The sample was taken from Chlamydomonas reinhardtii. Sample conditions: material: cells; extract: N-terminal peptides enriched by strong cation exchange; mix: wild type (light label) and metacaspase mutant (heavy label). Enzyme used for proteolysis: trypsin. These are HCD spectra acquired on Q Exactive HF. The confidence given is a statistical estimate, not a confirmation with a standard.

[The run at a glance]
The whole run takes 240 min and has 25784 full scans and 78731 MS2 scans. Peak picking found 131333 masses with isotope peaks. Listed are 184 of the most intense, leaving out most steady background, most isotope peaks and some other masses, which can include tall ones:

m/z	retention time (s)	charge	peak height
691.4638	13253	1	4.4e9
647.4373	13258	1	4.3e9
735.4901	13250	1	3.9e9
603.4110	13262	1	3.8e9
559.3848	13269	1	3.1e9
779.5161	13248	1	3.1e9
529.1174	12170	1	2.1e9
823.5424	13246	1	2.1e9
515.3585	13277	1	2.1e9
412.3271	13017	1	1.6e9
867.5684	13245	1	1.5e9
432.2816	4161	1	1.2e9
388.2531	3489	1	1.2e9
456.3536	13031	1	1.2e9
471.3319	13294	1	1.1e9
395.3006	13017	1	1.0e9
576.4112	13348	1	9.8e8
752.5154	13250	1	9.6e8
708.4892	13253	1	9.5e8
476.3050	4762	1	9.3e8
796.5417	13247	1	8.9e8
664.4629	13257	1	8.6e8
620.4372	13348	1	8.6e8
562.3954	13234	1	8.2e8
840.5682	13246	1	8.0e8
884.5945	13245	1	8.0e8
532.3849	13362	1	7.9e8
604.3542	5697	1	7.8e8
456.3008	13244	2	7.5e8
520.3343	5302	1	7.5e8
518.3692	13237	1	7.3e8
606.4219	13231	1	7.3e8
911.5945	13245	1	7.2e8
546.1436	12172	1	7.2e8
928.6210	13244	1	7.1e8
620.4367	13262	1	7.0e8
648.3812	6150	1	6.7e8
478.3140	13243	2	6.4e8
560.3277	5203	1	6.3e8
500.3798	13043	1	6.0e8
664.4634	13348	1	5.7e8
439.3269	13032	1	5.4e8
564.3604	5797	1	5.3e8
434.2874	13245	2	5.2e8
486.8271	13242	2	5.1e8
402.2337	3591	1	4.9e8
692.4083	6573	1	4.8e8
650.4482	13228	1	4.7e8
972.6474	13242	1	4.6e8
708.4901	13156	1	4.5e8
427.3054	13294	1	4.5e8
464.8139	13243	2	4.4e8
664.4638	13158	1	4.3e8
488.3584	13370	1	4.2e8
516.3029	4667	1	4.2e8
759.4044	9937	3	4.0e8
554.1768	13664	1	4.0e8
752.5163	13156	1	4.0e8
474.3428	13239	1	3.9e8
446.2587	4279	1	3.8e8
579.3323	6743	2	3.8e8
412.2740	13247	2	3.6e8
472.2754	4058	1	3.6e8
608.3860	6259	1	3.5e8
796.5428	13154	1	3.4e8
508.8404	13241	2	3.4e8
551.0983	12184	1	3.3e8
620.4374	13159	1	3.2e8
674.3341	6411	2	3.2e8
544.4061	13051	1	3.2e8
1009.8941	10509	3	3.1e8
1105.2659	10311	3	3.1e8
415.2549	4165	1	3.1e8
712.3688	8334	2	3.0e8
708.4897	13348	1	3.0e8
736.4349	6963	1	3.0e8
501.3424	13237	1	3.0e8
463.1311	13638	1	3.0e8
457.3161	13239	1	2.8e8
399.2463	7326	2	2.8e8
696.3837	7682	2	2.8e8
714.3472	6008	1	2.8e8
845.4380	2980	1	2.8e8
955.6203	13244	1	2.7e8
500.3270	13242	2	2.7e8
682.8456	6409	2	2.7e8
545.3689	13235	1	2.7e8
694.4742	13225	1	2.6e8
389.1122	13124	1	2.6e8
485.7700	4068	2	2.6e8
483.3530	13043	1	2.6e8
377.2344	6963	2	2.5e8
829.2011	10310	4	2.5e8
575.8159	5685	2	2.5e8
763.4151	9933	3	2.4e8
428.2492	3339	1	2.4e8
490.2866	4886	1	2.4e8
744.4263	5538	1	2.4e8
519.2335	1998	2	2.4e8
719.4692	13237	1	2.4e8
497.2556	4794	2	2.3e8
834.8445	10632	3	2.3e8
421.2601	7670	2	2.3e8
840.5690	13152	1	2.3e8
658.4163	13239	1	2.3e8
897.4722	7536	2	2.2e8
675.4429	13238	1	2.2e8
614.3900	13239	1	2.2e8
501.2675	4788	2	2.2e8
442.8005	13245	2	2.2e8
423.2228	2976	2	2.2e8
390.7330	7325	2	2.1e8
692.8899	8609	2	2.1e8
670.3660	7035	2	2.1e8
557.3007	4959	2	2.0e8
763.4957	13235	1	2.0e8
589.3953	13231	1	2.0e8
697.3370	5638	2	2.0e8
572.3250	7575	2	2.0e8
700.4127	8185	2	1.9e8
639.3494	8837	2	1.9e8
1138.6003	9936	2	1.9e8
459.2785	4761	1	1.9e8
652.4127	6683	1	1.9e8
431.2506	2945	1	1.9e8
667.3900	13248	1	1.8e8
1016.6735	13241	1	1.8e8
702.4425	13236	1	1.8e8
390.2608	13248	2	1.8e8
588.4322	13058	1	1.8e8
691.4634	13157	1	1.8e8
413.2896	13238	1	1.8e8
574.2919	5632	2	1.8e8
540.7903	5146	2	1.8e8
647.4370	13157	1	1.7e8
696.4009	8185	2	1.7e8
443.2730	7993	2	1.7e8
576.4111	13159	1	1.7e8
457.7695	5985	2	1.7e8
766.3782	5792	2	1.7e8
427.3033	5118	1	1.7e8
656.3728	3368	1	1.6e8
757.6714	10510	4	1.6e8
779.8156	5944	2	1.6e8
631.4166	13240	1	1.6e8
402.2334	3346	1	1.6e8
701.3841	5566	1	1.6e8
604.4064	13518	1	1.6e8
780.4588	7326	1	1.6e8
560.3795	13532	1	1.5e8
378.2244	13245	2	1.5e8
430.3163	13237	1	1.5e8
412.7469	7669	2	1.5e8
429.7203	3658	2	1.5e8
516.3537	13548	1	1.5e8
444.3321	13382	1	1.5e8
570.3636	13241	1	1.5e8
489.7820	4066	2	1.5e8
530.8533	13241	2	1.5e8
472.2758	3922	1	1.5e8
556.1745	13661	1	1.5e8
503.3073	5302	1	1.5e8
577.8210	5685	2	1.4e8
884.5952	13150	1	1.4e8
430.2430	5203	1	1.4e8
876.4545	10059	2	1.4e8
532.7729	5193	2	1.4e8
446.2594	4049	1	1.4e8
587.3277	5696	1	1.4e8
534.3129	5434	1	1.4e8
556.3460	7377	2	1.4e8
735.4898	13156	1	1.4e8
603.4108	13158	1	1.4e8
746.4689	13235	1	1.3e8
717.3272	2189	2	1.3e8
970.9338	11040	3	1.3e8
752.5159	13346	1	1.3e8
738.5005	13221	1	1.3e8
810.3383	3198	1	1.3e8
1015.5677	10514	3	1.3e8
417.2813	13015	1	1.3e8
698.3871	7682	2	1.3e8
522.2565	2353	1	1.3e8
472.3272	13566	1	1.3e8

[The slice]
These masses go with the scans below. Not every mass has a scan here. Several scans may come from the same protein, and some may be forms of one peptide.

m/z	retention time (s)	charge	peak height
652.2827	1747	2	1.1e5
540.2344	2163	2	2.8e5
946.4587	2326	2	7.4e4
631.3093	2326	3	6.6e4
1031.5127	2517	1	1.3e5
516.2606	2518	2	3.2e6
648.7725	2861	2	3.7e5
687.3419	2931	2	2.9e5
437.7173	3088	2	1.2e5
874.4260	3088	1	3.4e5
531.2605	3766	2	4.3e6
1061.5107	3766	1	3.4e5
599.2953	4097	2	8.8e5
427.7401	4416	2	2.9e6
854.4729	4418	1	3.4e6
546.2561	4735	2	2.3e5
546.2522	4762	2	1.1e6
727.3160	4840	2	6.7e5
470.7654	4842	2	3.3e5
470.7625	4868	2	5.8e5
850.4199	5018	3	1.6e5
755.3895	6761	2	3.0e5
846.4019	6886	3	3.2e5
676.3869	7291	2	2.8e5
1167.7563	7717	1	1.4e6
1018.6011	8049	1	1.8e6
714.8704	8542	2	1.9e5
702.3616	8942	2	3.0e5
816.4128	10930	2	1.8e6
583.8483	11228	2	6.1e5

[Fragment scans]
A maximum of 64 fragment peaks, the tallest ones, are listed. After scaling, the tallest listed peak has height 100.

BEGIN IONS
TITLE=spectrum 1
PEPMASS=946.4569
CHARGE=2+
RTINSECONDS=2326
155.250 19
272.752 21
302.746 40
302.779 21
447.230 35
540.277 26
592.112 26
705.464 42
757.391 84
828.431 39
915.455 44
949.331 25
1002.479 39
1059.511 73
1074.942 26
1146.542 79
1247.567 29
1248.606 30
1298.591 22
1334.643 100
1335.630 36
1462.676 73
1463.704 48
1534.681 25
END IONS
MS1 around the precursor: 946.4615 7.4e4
Fragment annotation:
ion	m/z
y5	447.230
y9	757.391
y10 +A	828.431
y11 +S	915.455
y12 +S	1002.479
y13 +G	1059.511
y14 +S	1146.542
y15 +T	1247.567
y16 +S	1334.643
y18 +GA	1462.676
b7-H2O	540.277
Top hit: VTSAAGASTSGSSAPAAAAGSGR (0.90)

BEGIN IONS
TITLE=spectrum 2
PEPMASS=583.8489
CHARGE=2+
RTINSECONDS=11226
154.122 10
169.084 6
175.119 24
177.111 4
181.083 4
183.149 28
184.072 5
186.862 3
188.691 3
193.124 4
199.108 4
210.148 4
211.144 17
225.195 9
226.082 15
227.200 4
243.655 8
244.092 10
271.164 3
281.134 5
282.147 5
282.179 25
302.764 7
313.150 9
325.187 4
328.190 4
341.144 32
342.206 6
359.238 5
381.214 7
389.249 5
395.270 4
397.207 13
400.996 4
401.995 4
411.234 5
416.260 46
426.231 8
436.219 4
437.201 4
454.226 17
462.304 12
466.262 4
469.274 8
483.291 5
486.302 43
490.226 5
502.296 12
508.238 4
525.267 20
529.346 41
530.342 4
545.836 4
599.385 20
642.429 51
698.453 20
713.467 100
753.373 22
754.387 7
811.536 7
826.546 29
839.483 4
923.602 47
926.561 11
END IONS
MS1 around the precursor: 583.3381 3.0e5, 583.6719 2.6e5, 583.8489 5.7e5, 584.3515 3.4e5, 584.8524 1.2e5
Fragment annotation:
ion	m/z
y1 +R	175.119
y3 +LA	359.238
y4 +G	416.260
y5 +L	529.346
y6 +L	642.429
y7 +A	713.467
y8 +L	826.546
y9 +P	923.602
y9^2	462.304
b2 +(+42.01)-SN	244.092
b3 +P	341.144
b4 +L	454.226
b5 +A	525.267
b2-H2O	226.082
b4-H2O	436.219
b4-NH3	437.201
b5-NH3	508.238
a3	313.150
a4	426.231
internal PL-CO	183.149
internal PL	211.144
internal PLA	282.179
internal NPL	325.187
Top hit: (+42.01)-SNPLALLGLAR (0.99)

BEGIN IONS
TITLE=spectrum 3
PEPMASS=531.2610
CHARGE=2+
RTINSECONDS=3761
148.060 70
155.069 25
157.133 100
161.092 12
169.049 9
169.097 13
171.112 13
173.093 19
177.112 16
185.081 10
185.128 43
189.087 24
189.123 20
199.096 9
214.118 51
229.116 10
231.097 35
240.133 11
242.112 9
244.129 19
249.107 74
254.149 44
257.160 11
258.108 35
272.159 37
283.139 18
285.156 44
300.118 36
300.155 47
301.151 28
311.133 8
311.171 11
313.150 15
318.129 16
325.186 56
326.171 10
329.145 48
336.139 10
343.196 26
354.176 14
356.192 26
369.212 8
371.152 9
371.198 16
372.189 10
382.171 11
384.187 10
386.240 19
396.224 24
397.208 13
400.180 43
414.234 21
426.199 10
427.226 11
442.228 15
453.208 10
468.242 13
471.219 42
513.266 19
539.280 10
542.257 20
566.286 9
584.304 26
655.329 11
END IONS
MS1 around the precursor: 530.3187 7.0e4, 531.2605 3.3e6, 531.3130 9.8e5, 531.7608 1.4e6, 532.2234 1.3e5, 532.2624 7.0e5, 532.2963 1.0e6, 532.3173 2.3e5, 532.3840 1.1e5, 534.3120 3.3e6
Fragment annotation:
ion	m/z
y1 +E	148.060
y2 +T	249.107
y3 +S	336.139
b2 +AL	185.128
b3 +D	300.155
b5 +AA	442.228
b6 +A	513.266
b7 +A	584.304
y2-H2O	231.097
y3-H2O	318.129
b7-H2O	566.286
a2	157.133
a3	272.159
a5	414.234
internal AAA	214.118
internal DAA	258.108
internal AAAA	285.156
internal AAAS	301.151
internal DAAA	329.145
Top hit: ALDAAAAAASTE (0.99)

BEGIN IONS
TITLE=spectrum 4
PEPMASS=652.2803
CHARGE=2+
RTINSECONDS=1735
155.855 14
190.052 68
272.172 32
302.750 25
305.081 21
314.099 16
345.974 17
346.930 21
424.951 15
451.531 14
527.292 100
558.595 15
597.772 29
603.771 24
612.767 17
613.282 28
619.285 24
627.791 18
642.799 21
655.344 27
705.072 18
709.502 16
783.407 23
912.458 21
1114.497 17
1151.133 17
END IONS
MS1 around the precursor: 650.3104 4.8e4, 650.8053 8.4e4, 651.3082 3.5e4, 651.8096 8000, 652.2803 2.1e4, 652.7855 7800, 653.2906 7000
Fragment annotation:
ion	m/z
y2 +PR	272.172
y5 +PAS	527.292
y6 +Q	655.344
y7 +Q	783.407
y8 +E	912.458
y10 +DS	1114.497
b1 +(+42.01)-M(+15.99)	190.052
b2 +D	305.081
Top hit: (+42.01)-M(+15.99)DSEQQPASPR (0.99)

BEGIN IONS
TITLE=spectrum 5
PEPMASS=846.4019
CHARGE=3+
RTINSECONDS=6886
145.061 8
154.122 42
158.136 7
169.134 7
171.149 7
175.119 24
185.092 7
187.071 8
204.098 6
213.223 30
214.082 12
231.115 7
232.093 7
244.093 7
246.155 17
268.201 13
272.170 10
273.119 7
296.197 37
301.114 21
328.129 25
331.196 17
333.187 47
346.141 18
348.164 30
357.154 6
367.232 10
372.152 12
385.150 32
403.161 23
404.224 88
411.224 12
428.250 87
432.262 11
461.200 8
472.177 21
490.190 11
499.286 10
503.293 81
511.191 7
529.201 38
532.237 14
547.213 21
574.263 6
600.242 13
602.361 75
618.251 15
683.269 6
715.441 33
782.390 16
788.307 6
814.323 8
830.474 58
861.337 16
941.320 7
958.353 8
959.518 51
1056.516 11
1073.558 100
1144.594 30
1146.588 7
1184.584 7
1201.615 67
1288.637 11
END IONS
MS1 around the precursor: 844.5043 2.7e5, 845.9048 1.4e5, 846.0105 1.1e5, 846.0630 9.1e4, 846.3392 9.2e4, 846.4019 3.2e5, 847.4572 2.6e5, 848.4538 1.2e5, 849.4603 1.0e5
Fragment annotation: -
Top hit: no confident match

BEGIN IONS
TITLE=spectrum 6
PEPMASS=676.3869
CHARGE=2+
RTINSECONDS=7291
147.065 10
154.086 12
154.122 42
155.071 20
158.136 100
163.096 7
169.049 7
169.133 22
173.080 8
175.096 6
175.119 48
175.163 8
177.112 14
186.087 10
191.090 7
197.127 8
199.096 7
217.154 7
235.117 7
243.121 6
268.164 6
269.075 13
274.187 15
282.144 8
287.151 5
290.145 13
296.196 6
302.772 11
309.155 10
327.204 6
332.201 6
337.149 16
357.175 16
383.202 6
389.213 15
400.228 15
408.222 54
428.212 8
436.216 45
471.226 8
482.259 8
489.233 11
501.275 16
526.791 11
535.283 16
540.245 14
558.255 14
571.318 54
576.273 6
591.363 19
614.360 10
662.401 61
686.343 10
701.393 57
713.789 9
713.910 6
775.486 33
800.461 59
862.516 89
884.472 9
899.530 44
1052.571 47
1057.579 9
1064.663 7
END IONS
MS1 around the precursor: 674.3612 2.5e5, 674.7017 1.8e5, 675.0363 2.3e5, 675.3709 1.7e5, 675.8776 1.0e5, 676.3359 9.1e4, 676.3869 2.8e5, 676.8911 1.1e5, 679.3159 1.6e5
Fragment annotation:
ion	m/z
y1 +R	175.119
y3 +PQ	400.228
y4 +T	501.275
y5 +L	614.360
y6 +S	701.393
y7 +V	800.461
y8 +V	899.530
b2 +QG	186.087
y3-NH3	383.202
b4-NH3	337.149
b5-NH3	436.216
b6-NH3	535.283
internal APV	268.164
internal PVV	296.196
Top hit: QGAPVVVSLTPQR (0.99)

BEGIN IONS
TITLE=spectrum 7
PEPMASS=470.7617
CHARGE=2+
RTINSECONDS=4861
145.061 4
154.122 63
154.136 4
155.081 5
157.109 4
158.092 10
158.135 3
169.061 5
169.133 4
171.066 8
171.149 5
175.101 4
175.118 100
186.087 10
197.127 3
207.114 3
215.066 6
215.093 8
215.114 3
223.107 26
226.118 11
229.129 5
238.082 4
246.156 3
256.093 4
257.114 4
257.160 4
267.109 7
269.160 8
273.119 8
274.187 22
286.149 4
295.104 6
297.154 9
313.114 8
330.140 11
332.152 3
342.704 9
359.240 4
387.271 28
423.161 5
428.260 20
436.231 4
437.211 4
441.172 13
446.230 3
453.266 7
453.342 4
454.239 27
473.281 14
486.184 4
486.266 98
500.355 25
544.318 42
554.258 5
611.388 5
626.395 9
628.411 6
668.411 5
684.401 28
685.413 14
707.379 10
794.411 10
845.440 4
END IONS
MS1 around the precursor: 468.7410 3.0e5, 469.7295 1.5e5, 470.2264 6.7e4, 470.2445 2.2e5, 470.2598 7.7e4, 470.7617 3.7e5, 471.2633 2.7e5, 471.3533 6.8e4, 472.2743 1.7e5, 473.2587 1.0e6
Fragment annotation:
ion	m/z
y1 +R	175.118
y2 +V	274.187
y3 +L	387.271
y4 +L	500.355
y5 +Q	628.411
b2 +(-17.03)-QG	169.061
b3 +S	256.093
b4 +G	313.114
b5 +Q	441.172
b6 +L	554.258
y1-H2O	157.109
y1-NH3	158.092
y2-NH3	257.160
y5-NH3	611.388
y6-NH3	668.411
b3-H2O	238.082
b4-H2O	295.104
b5-H2O	423.161
internal SGQ	273.119
internal GSGQ	330.140
Top hit: (-17.03)-QGSGQLLVR (0.99)

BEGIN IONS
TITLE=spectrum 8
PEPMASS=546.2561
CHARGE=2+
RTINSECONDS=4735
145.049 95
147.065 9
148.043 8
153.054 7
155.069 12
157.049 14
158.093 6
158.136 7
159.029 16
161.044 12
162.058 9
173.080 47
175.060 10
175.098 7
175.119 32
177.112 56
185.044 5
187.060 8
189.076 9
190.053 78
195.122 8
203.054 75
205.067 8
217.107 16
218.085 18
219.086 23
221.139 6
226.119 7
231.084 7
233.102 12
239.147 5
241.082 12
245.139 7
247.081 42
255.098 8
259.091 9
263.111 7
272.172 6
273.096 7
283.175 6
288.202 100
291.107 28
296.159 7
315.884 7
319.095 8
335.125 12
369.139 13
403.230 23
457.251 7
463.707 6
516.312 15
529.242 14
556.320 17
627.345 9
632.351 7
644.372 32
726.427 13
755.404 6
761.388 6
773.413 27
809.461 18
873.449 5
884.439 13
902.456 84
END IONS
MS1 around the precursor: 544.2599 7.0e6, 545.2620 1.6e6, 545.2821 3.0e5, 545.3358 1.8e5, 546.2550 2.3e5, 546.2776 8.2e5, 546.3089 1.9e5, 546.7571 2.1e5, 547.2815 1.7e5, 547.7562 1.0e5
Fragment annotation:
ion	m/z
y1 +R	175.119
y2 +L	288.202
y3 +D	403.230
y4 +I	516.312
y5 +Q	644.372
y6 +E	773.413
y7 +E	902.456
b1 +(+42.01)-M(+15.99)	190.053
b2 +E	319.095
y1-NH3	158.093
y5-NH3	627.345
y6-H2O	755.404
y7-H2O	884.439
b2-CH4SO	255.098
a1	162.058
Top hit: (+42.01)-M(+15.99)EEQIDLR (0.99)

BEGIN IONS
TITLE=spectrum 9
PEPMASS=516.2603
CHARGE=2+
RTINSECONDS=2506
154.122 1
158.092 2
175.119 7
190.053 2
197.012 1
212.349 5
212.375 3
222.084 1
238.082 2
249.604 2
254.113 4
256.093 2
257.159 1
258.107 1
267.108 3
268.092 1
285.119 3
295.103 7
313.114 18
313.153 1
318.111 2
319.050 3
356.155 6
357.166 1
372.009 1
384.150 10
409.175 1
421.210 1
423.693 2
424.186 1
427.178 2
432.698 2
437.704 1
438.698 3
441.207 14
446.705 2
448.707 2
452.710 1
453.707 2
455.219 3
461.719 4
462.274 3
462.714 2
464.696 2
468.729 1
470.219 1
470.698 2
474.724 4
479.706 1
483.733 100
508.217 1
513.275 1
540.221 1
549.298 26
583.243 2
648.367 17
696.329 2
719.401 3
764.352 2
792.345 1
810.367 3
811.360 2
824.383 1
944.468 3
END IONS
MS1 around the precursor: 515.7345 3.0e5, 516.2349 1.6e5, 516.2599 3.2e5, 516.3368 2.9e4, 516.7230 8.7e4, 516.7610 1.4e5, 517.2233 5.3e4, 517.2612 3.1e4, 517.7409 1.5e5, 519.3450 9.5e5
Fragment annotation:
ion	m/z
y1 +R	175.119
y5	549.298
y6 +V	648.367
y7 +A	719.401
b3 +(-17.03)-QGS	256.093
b4 +G	313.114
b5 +A	384.150
y1-NH3	158.092
y2-NH3	257.159
b3-H2O	238.082
b4-H2O	295.103
a4	285.119
a5	356.155
Top hit: (-17.03)-QGSGAVSSTVR (0.99)

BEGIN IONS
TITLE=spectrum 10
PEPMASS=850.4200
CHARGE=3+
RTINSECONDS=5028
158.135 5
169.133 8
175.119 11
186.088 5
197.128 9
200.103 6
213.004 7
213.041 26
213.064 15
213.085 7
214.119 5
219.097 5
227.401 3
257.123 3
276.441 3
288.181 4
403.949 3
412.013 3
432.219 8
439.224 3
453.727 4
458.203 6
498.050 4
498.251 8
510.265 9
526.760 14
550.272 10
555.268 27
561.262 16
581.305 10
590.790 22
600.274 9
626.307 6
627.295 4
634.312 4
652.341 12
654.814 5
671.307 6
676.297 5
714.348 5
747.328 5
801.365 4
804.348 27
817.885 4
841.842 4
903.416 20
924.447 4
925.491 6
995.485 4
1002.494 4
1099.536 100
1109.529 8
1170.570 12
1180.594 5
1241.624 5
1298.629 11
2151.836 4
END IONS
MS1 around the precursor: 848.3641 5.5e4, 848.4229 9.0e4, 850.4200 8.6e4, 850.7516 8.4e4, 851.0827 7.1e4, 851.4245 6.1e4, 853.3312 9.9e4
Fragment annotation:
ion	m/z
y1 +R	175.119
y4 +GAE	432.219
y5 +E	561.262
y6 +D	676.297
y7 +A	747.328
y8 +G	804.348
y9 +V	903.416
y10 +V	1002.494
y11 +P	1099.536
y11^2	550.272
y12 +A	1170.570
y13 +A	1241.624
y14 +G	1298.629
b3 +VGG	214.119
b6 +GPA	439.224
b7 +A	510.265
b8 +A	581.305
b9 +A	652.341
b13	924.447
b14 +A	995.485
b16 +GG	1109.529
internal PV-CO	169.133
internal AGG	186.088
internal PV	197.128
internal AAG	200.103
internal AAGG	257.123
Top hit: VGGGPAAAAGGSAAGGAAGAAPVVGADEGAER (0.99)

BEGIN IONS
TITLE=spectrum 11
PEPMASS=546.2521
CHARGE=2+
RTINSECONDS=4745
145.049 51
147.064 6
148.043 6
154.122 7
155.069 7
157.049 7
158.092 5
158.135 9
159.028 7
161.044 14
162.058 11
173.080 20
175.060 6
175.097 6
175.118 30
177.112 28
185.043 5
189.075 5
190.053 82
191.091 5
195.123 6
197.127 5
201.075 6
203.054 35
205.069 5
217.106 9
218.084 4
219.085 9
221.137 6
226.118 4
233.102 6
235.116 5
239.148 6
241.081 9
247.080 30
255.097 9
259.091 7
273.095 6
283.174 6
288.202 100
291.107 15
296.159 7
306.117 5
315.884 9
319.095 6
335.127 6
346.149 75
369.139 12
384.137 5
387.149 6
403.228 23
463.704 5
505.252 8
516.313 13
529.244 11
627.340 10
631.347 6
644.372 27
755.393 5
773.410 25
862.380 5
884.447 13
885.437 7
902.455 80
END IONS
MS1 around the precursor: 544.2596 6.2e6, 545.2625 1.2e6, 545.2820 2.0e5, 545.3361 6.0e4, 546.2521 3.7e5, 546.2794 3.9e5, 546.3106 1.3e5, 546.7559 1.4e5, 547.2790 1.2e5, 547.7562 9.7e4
Same precursor as scan 8 and at about the same time. The peaks in common include that scan's b2, y1, y2, y3, y4, y5, y6 and y7.
Fragment annotation:
ion	m/z
y1 +R	175.118
y2 +L	288.202
y3 +D	403.228
y4 +I	516.313
y5 +Q	644.372
y6 +E	773.410
y7 +E	902.455
b1 +(+42.01)-M(+15.99)	190.053
b2 +E	319.095
y1-NH3	158.092
y5-NH3	627.340
y7-H2O	884.447
b2-CH4SO	255.097
b3-CH4SO	384.137
a1	162.058
internal EE-H2O	241.081
internal EE	259.091
internal EEQ-H2O	369.139
internal EEQ	387.149
Top hit: (+42.01)-M(+15.99)EEQIDLR (0.99)

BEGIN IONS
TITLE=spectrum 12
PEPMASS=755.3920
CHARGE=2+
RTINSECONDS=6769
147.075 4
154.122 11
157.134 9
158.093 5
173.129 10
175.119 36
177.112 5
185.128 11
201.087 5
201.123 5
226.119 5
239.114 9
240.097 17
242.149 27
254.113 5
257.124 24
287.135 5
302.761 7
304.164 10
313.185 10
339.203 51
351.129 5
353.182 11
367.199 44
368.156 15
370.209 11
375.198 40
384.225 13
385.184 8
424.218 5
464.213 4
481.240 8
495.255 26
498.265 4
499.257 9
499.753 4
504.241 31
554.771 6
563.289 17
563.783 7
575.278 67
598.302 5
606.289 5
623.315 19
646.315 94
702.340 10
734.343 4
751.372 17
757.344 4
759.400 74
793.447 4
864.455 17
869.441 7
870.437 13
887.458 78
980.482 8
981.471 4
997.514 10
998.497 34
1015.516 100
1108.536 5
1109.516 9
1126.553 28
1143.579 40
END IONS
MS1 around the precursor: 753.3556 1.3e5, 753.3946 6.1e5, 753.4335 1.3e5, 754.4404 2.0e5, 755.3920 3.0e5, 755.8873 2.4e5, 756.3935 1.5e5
Fragment annotation:
ion	m/z
y1 +R	175.119
y2 +E	304.164
y3 +A	375.198
y4 +E	504.241
y5 +A	575.278
y6 +A	646.315
y7 +L	759.400
y8 +Q	887.458
y9 +Q	1015.516
y10 +Q	1143.579
b3 +(-17.03)-QAA	254.113
b4 +L	367.199
b5 +Q	495.255
b6 +Q	623.315
b7 +Q	751.372
b8 +L	864.455
y1-NH3	158.093
y2-NH3	287.135
y8-H2O	869.441
y8-NH3	870.437
y9-H2O	997.514
y9-NH3	998.497
y9-H2O^2	499.257
y9-NH3^2	499.753
y10-NH3	1126.553
y10-H2O^2	563.289
y10-NH3^2	563.783
b6-NH3	606.289
b7-NH3	734.343
a3	226.119
a4	339.203
internal AL-CO	157.134
internal AL	185.128
internal AE	201.087
internal LQ	242.149
internal QQ	257.124
internal ALQ	313.185
internal LQQ	370.209
internal AALQ	384.225
internal QQQ	385.184
internal LQQQ	498.265
Top hit: (-17.03)-QAALQQQLAAEAER (0.99)

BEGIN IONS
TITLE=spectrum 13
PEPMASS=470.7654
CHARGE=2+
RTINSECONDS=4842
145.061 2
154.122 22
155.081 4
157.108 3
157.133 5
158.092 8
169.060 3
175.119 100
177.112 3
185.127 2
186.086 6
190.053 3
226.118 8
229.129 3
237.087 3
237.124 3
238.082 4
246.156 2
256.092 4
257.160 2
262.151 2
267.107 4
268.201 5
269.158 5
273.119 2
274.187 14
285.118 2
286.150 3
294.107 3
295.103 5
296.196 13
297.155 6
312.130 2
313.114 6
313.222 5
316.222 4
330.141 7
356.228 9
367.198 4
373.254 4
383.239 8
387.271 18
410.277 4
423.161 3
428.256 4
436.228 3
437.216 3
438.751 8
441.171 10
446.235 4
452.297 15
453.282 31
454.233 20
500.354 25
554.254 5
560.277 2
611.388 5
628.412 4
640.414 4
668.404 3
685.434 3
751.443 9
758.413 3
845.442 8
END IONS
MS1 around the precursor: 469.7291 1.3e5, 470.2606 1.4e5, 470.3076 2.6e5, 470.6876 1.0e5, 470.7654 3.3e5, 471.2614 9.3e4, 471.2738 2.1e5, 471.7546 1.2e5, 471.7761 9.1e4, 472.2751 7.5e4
The same precursor as scan 7 and at about the same time. Shared peaks include that scan's b4, b5, b6, y1, y2, y3, y4 and y5.
Fragment annotation:
ion	m/z
y1 +R	175.119
y2 +V	274.187
y3 +L	387.271
y4 +L	500.354
y5 +Q	628.412
y6 +G	685.434
b2 +(-17.03)-QG	169.060
b3 +S	256.092
b4 +G	313.114
b5 +Q	441.171
b6 +L	554.254
y1-H2O	157.108
y1-NH3	158.092
y2-NH3	257.160
y5-NH3	611.388
y6-NH3	668.404
b3-H2O	238.082
b4-H2O	295.103
b5-H2O	423.161
a4	285.118
internal GS	145.061
internal GQ	186.086
internal SGQ	273.119
internal GSGQ	330.141
Top hit: (-17.03)-QGSGQLLVR (0.99)

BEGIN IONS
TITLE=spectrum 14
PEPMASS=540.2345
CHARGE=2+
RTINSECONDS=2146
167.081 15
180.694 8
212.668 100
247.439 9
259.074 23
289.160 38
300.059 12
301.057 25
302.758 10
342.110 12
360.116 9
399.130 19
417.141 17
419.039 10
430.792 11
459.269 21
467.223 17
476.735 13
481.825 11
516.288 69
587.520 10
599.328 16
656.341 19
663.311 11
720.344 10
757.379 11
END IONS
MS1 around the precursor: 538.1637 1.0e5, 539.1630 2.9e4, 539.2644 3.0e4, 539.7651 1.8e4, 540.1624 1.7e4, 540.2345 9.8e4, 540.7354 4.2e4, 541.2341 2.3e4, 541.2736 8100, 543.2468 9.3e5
Fragment annotation:
ion	m/z
y3 +GGR	289.160
y5 +GL	459.269
y6 +G	516.288
y8 +GM(+15.99)	720.344
b2 +(-17.03)-QM(+15.99)	259.074
b3 +T	360.116
b4 +G	417.141
y7-CH4SO	599.328
y8-CH4SO	656.341
b3-H2O	342.110
b4-H2O	399.130
Top hit: (-17.03)-QM(+15.99)TGM(+15.99)GGLGGR (0.99)

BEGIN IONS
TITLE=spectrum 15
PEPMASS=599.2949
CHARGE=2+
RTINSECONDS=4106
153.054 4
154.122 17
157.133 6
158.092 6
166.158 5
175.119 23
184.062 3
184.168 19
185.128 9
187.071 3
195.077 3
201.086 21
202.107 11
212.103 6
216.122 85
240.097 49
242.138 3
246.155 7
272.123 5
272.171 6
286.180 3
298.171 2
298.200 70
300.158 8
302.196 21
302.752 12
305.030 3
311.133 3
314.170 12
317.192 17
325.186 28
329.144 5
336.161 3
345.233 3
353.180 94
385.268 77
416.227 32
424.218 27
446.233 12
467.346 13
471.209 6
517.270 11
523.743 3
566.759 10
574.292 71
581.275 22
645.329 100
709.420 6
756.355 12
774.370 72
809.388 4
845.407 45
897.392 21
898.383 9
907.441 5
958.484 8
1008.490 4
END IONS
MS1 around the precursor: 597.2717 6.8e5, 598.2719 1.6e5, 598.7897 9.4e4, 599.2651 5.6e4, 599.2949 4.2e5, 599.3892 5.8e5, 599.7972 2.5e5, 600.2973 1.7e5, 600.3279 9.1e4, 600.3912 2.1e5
Fragment annotation:
ion	m/z
y1 +R	175.119
y2 +A	246.155
y3 +A	317.192
y4 +E	446.233
y5 +A	517.270
y6 +G	574.292
y7 +A	645.329
y8 +E	774.370
y9 +A	845.407
y10 +L	958.484
b2 +(-17.03)-QQ	240.097
b3 +L	353.180
b4 +A	424.218
y1-NH3	158.092
y8-H2O	756.355
a2	212.103
a3	325.186
internal LA-CO	157.133
internal LA	185.128
internal AE	201.086
internal AEA	272.123
internal LAE	314.170
internal AEAG	329.144
Top hit: (-17.03)-QQLAEAGAEAAR (0.99)

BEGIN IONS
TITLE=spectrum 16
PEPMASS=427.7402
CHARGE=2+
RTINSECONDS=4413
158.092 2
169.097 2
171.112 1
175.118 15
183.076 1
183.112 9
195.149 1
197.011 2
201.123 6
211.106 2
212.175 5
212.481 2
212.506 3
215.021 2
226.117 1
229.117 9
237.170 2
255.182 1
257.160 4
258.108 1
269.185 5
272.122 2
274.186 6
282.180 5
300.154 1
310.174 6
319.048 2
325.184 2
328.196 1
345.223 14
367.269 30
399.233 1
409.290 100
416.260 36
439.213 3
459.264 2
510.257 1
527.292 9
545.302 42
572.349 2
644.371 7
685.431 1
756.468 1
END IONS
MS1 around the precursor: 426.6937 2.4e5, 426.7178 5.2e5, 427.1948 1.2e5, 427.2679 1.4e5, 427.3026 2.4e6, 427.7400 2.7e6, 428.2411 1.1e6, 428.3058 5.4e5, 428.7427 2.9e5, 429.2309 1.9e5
Fragment annotation:
ion	m/z
y1 +R	175.118
y2 +V	274.186
y3 +A	345.223
y4 +A	416.260
y5 +E	545.302
y6 +V	644.371
b2 +(-17.03)-QV	211.106
b3 +V	310.174
b4 +E	439.213
b5 +A	510.257
y1-NH3	158.092
y2-NH3	257.160
y3-NH3	328.196
y4-NH3	399.233
y5-H2O	527.292
a2	183.112
a3	282.180
internal AV	171.112
internal VE-CO	201.123
internal VE	229.117
internal EAA	272.122
internal VEA	300.154
Top hit: (-17.03)-QVVEAAVR (0.99)

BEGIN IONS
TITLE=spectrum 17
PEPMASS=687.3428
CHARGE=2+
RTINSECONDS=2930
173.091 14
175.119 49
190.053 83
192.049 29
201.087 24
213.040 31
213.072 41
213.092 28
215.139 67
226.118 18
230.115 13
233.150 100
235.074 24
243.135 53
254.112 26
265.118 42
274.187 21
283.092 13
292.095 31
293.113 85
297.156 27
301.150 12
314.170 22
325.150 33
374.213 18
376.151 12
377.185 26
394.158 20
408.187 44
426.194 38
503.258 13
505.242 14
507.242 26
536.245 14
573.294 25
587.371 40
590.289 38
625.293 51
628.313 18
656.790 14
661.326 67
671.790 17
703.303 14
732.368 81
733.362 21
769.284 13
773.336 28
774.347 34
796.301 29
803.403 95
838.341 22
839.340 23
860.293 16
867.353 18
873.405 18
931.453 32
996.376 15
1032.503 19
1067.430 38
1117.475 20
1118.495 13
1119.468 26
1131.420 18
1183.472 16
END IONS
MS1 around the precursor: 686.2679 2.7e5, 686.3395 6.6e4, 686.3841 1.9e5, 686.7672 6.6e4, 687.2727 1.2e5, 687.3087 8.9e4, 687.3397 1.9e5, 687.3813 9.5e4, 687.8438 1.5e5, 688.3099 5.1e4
Fragment annotation:
ion	m/z
y1 +R	175.119
y4 +GAA	374.213
y5 +E	503.258
y6 +S	590.289
y7 +A	661.326
y8 +A	732.368
y9 +A	803.403
y10 +Q	931.453
y11 +T	1032.503
b3-NH3	254.112
b4-NH3	325.150
b5-NH3	426.194
b7-NH3	625.293
internal AAS	230.115
internal ATQ	301.150
Top hit: QAAATQAAASEGAAR (0.99)

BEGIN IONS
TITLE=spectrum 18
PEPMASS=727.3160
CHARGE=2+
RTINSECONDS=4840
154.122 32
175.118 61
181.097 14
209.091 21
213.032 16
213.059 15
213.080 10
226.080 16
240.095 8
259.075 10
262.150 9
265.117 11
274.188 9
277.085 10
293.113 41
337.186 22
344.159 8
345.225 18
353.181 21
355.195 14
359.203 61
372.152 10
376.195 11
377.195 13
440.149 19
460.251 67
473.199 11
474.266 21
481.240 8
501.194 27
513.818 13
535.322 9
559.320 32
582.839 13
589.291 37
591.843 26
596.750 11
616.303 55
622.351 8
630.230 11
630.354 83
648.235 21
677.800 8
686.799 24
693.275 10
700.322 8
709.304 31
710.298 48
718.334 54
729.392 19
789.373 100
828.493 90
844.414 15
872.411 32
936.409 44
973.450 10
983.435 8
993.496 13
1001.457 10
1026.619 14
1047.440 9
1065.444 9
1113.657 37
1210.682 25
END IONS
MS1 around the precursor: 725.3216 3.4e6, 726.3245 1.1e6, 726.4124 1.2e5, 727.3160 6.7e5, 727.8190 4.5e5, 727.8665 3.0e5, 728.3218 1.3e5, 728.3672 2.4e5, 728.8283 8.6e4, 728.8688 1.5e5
Fragment annotation:
ion	m/z
y1 +R	175.118
y2 +V	274.188
y3 +A	345.225
y4 +E	474.266
y5 +D	589.291
y6 +E	718.334
y7 +A	789.373
y8 +M(+15.99)	936.409
y9 +E	1065.444
y6-H2O	700.322
y8-CH4SO	872.411
y9-CH4SO	1001.457
y9-H2O	1047.440
b2-NH3	209.091
b3-NH3	372.152
b4-NH3	501.194
b5-NH3	648.235
internal YEM(+15.99)	440.149
Top hit: QPYEM(+15.99)AEDEAVR (0.99)

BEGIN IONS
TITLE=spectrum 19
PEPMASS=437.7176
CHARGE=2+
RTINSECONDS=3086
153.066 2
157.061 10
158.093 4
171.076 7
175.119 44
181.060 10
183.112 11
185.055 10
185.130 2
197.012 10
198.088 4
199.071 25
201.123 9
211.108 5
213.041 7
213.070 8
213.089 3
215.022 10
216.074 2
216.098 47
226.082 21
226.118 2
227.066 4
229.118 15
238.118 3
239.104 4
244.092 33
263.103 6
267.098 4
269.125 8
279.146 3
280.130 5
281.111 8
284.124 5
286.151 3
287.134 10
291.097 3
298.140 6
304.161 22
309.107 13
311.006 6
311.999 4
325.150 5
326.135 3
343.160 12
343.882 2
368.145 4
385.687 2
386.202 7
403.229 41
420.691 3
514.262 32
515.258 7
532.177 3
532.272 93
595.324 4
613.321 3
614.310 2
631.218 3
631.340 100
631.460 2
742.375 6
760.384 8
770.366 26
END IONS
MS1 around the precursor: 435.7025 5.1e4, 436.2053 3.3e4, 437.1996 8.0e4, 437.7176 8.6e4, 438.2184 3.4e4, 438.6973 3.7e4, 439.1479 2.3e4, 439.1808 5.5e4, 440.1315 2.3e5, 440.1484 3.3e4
Fragment annotation:
ion	m/z
y1 +R	175.119
y2 +E	304.161
y3 +V	403.229
y4 +E	532.272
y5 +V	631.340
y6 +E	760.384
b2 +NE	244.092
b3 +V	343.160
y1-NH3	158.093
y2-H2O	286.151
y2-NH3	287.134
y3-NH3	386.202
y4-H2O	514.262
y5-NH3	614.310
y6-H2O	742.375
b2-H2O	226.082
b2-NH3	227.066
b3-H2O	325.150
b3-NH3	326.135
a2	216.098
internal EV-CO	201.123
internal EV-H2O	211.108
internal EV	229.118
Top hit: NEVEVER (0.95)

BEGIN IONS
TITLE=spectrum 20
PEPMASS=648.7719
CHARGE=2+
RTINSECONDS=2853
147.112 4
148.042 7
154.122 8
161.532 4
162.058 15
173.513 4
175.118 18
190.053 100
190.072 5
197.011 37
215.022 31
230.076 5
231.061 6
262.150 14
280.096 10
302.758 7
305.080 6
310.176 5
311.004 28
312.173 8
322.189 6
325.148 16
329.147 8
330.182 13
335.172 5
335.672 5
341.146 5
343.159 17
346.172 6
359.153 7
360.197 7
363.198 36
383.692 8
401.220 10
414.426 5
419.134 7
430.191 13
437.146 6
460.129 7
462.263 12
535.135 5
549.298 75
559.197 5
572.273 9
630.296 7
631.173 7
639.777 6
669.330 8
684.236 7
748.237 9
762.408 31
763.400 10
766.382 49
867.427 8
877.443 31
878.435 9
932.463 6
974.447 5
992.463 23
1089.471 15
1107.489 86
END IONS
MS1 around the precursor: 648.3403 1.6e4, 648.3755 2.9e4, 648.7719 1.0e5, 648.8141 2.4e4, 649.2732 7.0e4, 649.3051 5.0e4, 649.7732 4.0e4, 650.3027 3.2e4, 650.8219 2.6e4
Fragment annotation:
ion	m/z
y1 +R	175.118
y2 +S	262.150
y3 +T	363.198
y4 +V	462.263
y5 +S	549.298
y7 +NV	762.408
y8 +D	877.443
y9 +D	992.463
y10 +D	1107.489
b1 +(+42.01)-M(+15.99)	190.053
b2 +D	305.080
b4 +DD	535.135
b6 +NV	748.237
y3-NH3	346.172
y9-H2O	974.447
y10-H2O	1089.471
a1	162.058
internal DN	230.076
internal DD	231.061
internal DNV	329.147
internal DDDN	460.129
Top hit: (+42.01)-M(+15.99)DDDNVSVTSR (0.99)

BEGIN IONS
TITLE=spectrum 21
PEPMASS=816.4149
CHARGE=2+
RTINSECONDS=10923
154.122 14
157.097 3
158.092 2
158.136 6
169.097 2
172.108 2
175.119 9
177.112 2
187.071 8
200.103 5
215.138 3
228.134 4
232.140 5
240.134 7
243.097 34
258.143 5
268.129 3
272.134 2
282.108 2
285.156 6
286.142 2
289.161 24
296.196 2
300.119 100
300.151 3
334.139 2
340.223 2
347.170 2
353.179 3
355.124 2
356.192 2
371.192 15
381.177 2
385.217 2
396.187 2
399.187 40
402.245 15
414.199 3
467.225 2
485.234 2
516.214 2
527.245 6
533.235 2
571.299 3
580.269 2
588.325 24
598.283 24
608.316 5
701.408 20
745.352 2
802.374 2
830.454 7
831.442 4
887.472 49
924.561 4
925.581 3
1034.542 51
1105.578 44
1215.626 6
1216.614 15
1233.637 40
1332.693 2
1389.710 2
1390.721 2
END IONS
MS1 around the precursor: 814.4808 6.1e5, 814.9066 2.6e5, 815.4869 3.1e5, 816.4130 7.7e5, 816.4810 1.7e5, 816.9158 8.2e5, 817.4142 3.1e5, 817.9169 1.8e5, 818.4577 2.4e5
Fragment annotation:
ion	m/z
y1 +R	175.119
y2 +G	232.140
y3 +G	289.161
y4 +L	402.245
y5 +W	588.325
y6 +I	701.408
y7 +E	830.454
y8 +G	887.472
y9 +F	1034.542
y10 +A	1105.578
y11 +Q	1233.637
y12 +V	1332.693
b2 +(+42.01)-AE	243.097
b3 +G	300.119
b4 +V	399.187
b5 +Q	527.245
b6 +A	598.283
b7 +F	745.352
b8 +G	802.374
y1-NH3	158.092
y3-NH3	272.134
y4-NH3	385.217
y5-NH3	571.299
y11-H2O	1215.626
y11-NH3	1216.614
y11-H2O^2	608.316
b3-H2O	282.108
b4-H2O	381.177
b6-H2O	580.269
a4	371.192
internal GV	157.097
internal QA-CO	172.108
internal EG	187.071
internal QA	200.103
internal VQ	228.134
internal EGV-H2O	268.129
internal GVQ	285.156
internal EGV	286.142
internal FGE	334.139
internal QAF	347.170
internal GVQA	356.192
internal EGVQ	414.199
Top hit: (+42.01)-AEGVQAFGEIWLGGR (0.99)

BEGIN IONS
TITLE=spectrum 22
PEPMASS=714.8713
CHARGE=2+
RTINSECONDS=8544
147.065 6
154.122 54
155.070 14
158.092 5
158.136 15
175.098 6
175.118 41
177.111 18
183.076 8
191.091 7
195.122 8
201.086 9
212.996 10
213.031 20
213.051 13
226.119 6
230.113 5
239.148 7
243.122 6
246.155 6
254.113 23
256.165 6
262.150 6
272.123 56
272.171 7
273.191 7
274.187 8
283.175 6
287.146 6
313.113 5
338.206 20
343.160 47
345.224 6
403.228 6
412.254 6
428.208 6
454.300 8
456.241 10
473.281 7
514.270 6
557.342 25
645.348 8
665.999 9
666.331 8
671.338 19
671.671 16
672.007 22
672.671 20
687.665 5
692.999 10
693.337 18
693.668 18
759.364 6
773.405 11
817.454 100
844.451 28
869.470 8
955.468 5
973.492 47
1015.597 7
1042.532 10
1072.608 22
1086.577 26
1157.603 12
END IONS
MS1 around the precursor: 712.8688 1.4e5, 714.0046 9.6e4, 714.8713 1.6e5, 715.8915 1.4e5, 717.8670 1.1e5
Fragment annotation:
ion	m/z
y1 +R	175.118
y2 +V	274.187
y3 +E	403.228
y5 +LE	645.348
y6 +Q	773.405
y7 +A	844.451
y8 +E	973.492
y9 +I	1086.577
y10 +A	1157.603
b2 +(+42.01)-AS	201.086
b3 +A	272.123
b4 +A	343.160
b5 +I	456.241
y1-NH3	158.092
b2-H2O	183.076
b3-H2O	254.113
internal SAA	230.113
internal AAI	256.165
Top hit: (+42.01)-ASAAIEAQLEEVR (0.99)

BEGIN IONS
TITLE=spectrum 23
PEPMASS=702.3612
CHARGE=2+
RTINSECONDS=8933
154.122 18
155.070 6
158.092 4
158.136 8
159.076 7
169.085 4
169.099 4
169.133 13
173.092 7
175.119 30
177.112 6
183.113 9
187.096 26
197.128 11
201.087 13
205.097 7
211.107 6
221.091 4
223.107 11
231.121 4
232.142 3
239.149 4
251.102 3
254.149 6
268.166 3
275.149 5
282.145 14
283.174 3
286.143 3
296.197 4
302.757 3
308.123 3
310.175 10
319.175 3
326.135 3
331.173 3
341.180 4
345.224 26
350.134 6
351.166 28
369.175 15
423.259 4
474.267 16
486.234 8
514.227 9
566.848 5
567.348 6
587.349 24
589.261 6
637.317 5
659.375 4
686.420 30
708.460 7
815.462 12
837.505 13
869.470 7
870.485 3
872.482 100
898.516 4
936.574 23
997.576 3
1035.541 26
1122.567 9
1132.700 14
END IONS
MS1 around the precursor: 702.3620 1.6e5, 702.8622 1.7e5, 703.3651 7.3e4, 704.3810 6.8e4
Fragment annotation:
ion	m/z
y1 +R	175.119
y3 +GI	345.224
y4 +E	474.267
y5 +L	587.349
y6 +V	686.420
y7 +E	815.462
y8 +G	872.482
y9 +Y	1035.541
y10 +S	1122.567
b2 +(-17.03)-QV	211.107
b3 +A	282.145
b4 +S	369.175
b6 +YG	589.261
y1-NH3	158.092
b4-H2O	351.166
b5-H2O	514.227
a2	183.113
a3	254.149
a4	341.180
internal AS	159.076
internal YG	221.091
internal SY-CO	223.107
internal SY	251.102
internal SYG	308.123
internal YGE	350.134
Top hit: (-17.03)-QVASYGEVLEGIR (0.99)

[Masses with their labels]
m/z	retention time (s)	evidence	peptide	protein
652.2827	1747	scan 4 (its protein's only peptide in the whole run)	(+42.01)-M(+15.99)DSEQQPASPR	Response regulatory domain-containing protein (A0A2K3DAV8) (rests on one peptide)
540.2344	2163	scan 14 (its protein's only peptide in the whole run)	(-17.03)-QM(+15.99)TGM(+15.99)GGLGGR	AAA+ ATPase domain-containing protein (A0A2K3E613) (rests on one peptide)
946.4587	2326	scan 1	VTSAAGASTSGSSAPAAAAGSGR	Uncharacterized protein (A0A2K3DP04)
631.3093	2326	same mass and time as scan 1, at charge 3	VTSAAGASTSGSSAPAAAAGSGR	Uncharacterized protein (A0A2K3DP04)
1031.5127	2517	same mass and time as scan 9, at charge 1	(-17.03)-QGSGAVSSTVR	FACT complex subunit SSRP1 (A0A2K3E6M5)
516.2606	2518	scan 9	(-17.03)-QGSGAVSSTVR	FACT complex subunit SSRP1 (A0A2K3E6M5)
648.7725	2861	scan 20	(+42.01)-M(+15.99)DDDNVSVTSR	GRIP domain-containing protein (A0A2K3DEU8)
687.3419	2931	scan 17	QAAATQAAASEGAAR	adenylate kinase (A0A2K3D425)
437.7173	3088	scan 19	NEVEVER	Uncharacterized protein (A8IW47)
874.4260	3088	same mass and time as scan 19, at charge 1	NEVEVER	Uncharacterized protein (A8IW47)
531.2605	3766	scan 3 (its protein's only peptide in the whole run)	ALDAAAAAASTE	CRAL-TRIO domain-containing protein (A0A2K3DL03) (rests on one peptide)
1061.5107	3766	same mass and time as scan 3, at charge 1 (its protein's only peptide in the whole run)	ALDAAAAAASTE	CRAL-TRIO domain-containing protein (A0A2K3DL03) (rests on one peptide)
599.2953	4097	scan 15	(-17.03)-QQLAEAGAEAAR	GRIP domain-containing protein (A0A2K3DSS4)
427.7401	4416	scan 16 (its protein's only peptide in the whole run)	(-17.03)-QVVEAAVR	DUF7605 domain-containing protein (A0A2K3DNT0) (rests on one peptide)
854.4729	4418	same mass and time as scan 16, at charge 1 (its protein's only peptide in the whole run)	(-17.03)-QVVEAAVR	DUF7605 domain-containing protein (A0A2K3DNT0) (rests on one peptide)
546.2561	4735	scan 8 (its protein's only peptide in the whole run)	(+42.01)-M(+15.99)EEQIDLR	Uncharacterized protein (A0A2K3DPJ7) (rests on one peptide)
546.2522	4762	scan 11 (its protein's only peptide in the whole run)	(+42.01)-M(+15.99)EEQIDLR	Uncharacterized protein (A0A2K3DPJ7) (rests on one peptide)
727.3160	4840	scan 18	QPYEM(+15.99)AEDEAVR	Uncharacterized protein (A0A2K3DS08)
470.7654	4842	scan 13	(-17.03)-QGSGQLLVR	GRIP domain-containing protein (A0A2K3DSS4)
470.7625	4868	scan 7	(-17.03)-QGSGQLLVR	GRIP domain-containing protein (A0A2K3DSS4)
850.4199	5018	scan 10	VGGGPAAAAGGSAAGGAAGAAPVVGADEGAER	Peptidase S59 domain-containing protein (A0A2K3E0Z7)
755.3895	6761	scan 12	(-17.03)-QAALQQQLAAEAER	GRIP domain-containing protein (A0A2K3DSS4)
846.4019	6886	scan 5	unknown	-
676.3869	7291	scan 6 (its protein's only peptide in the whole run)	QGAPVVVSLTPQR	Nas2 N-terminal domain-containing protein (A0A2K3DUP6) (rests on one peptide)
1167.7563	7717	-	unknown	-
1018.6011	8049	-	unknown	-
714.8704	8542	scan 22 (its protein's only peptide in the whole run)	(+42.01)-ASAAIEAQLEEVR	non-specific serine/threonine protein kinase (A0A2K3CZ56) (rests on one peptide)
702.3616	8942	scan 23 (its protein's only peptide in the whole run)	(-17.03)-QVASYGEVLEGIR	Uncharacterized protein (A0A2K3DTE3) (rests on one peptide)
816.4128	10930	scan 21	(+42.01)-AEGVQAFGEIWLGGR	FACT complex subunit SSRP1 (A0A2K3E6M5)
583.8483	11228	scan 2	(+42.01)-SNPLALLGLAR	Uncharacterized protein (A0A2K3DS08)

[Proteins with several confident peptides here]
- Scans 2 and 18: 2 peptides of Uncharacterized protein (CHLRE_05g248100v5, A0A2K3DS08). These scans cover residues 2-12 and 107-118 of its 438 residues.
- Scans 7, 12, 13 and 15: 3 peptides of GRIP domain-containing protein (CHLRE_05g236050v5, A0A2K3DSS4). These scans cover residues 433-441, 1889-1902 and 2756-2767 of its 4754 residues.
- Scans 9 and 21: 2 peptides of FACT complex subunit SSRP1 (CHLRE_01g029450v5, A0A2K3E6M5). These scans cover residues 2-16 and 400-410 of its 698 residues.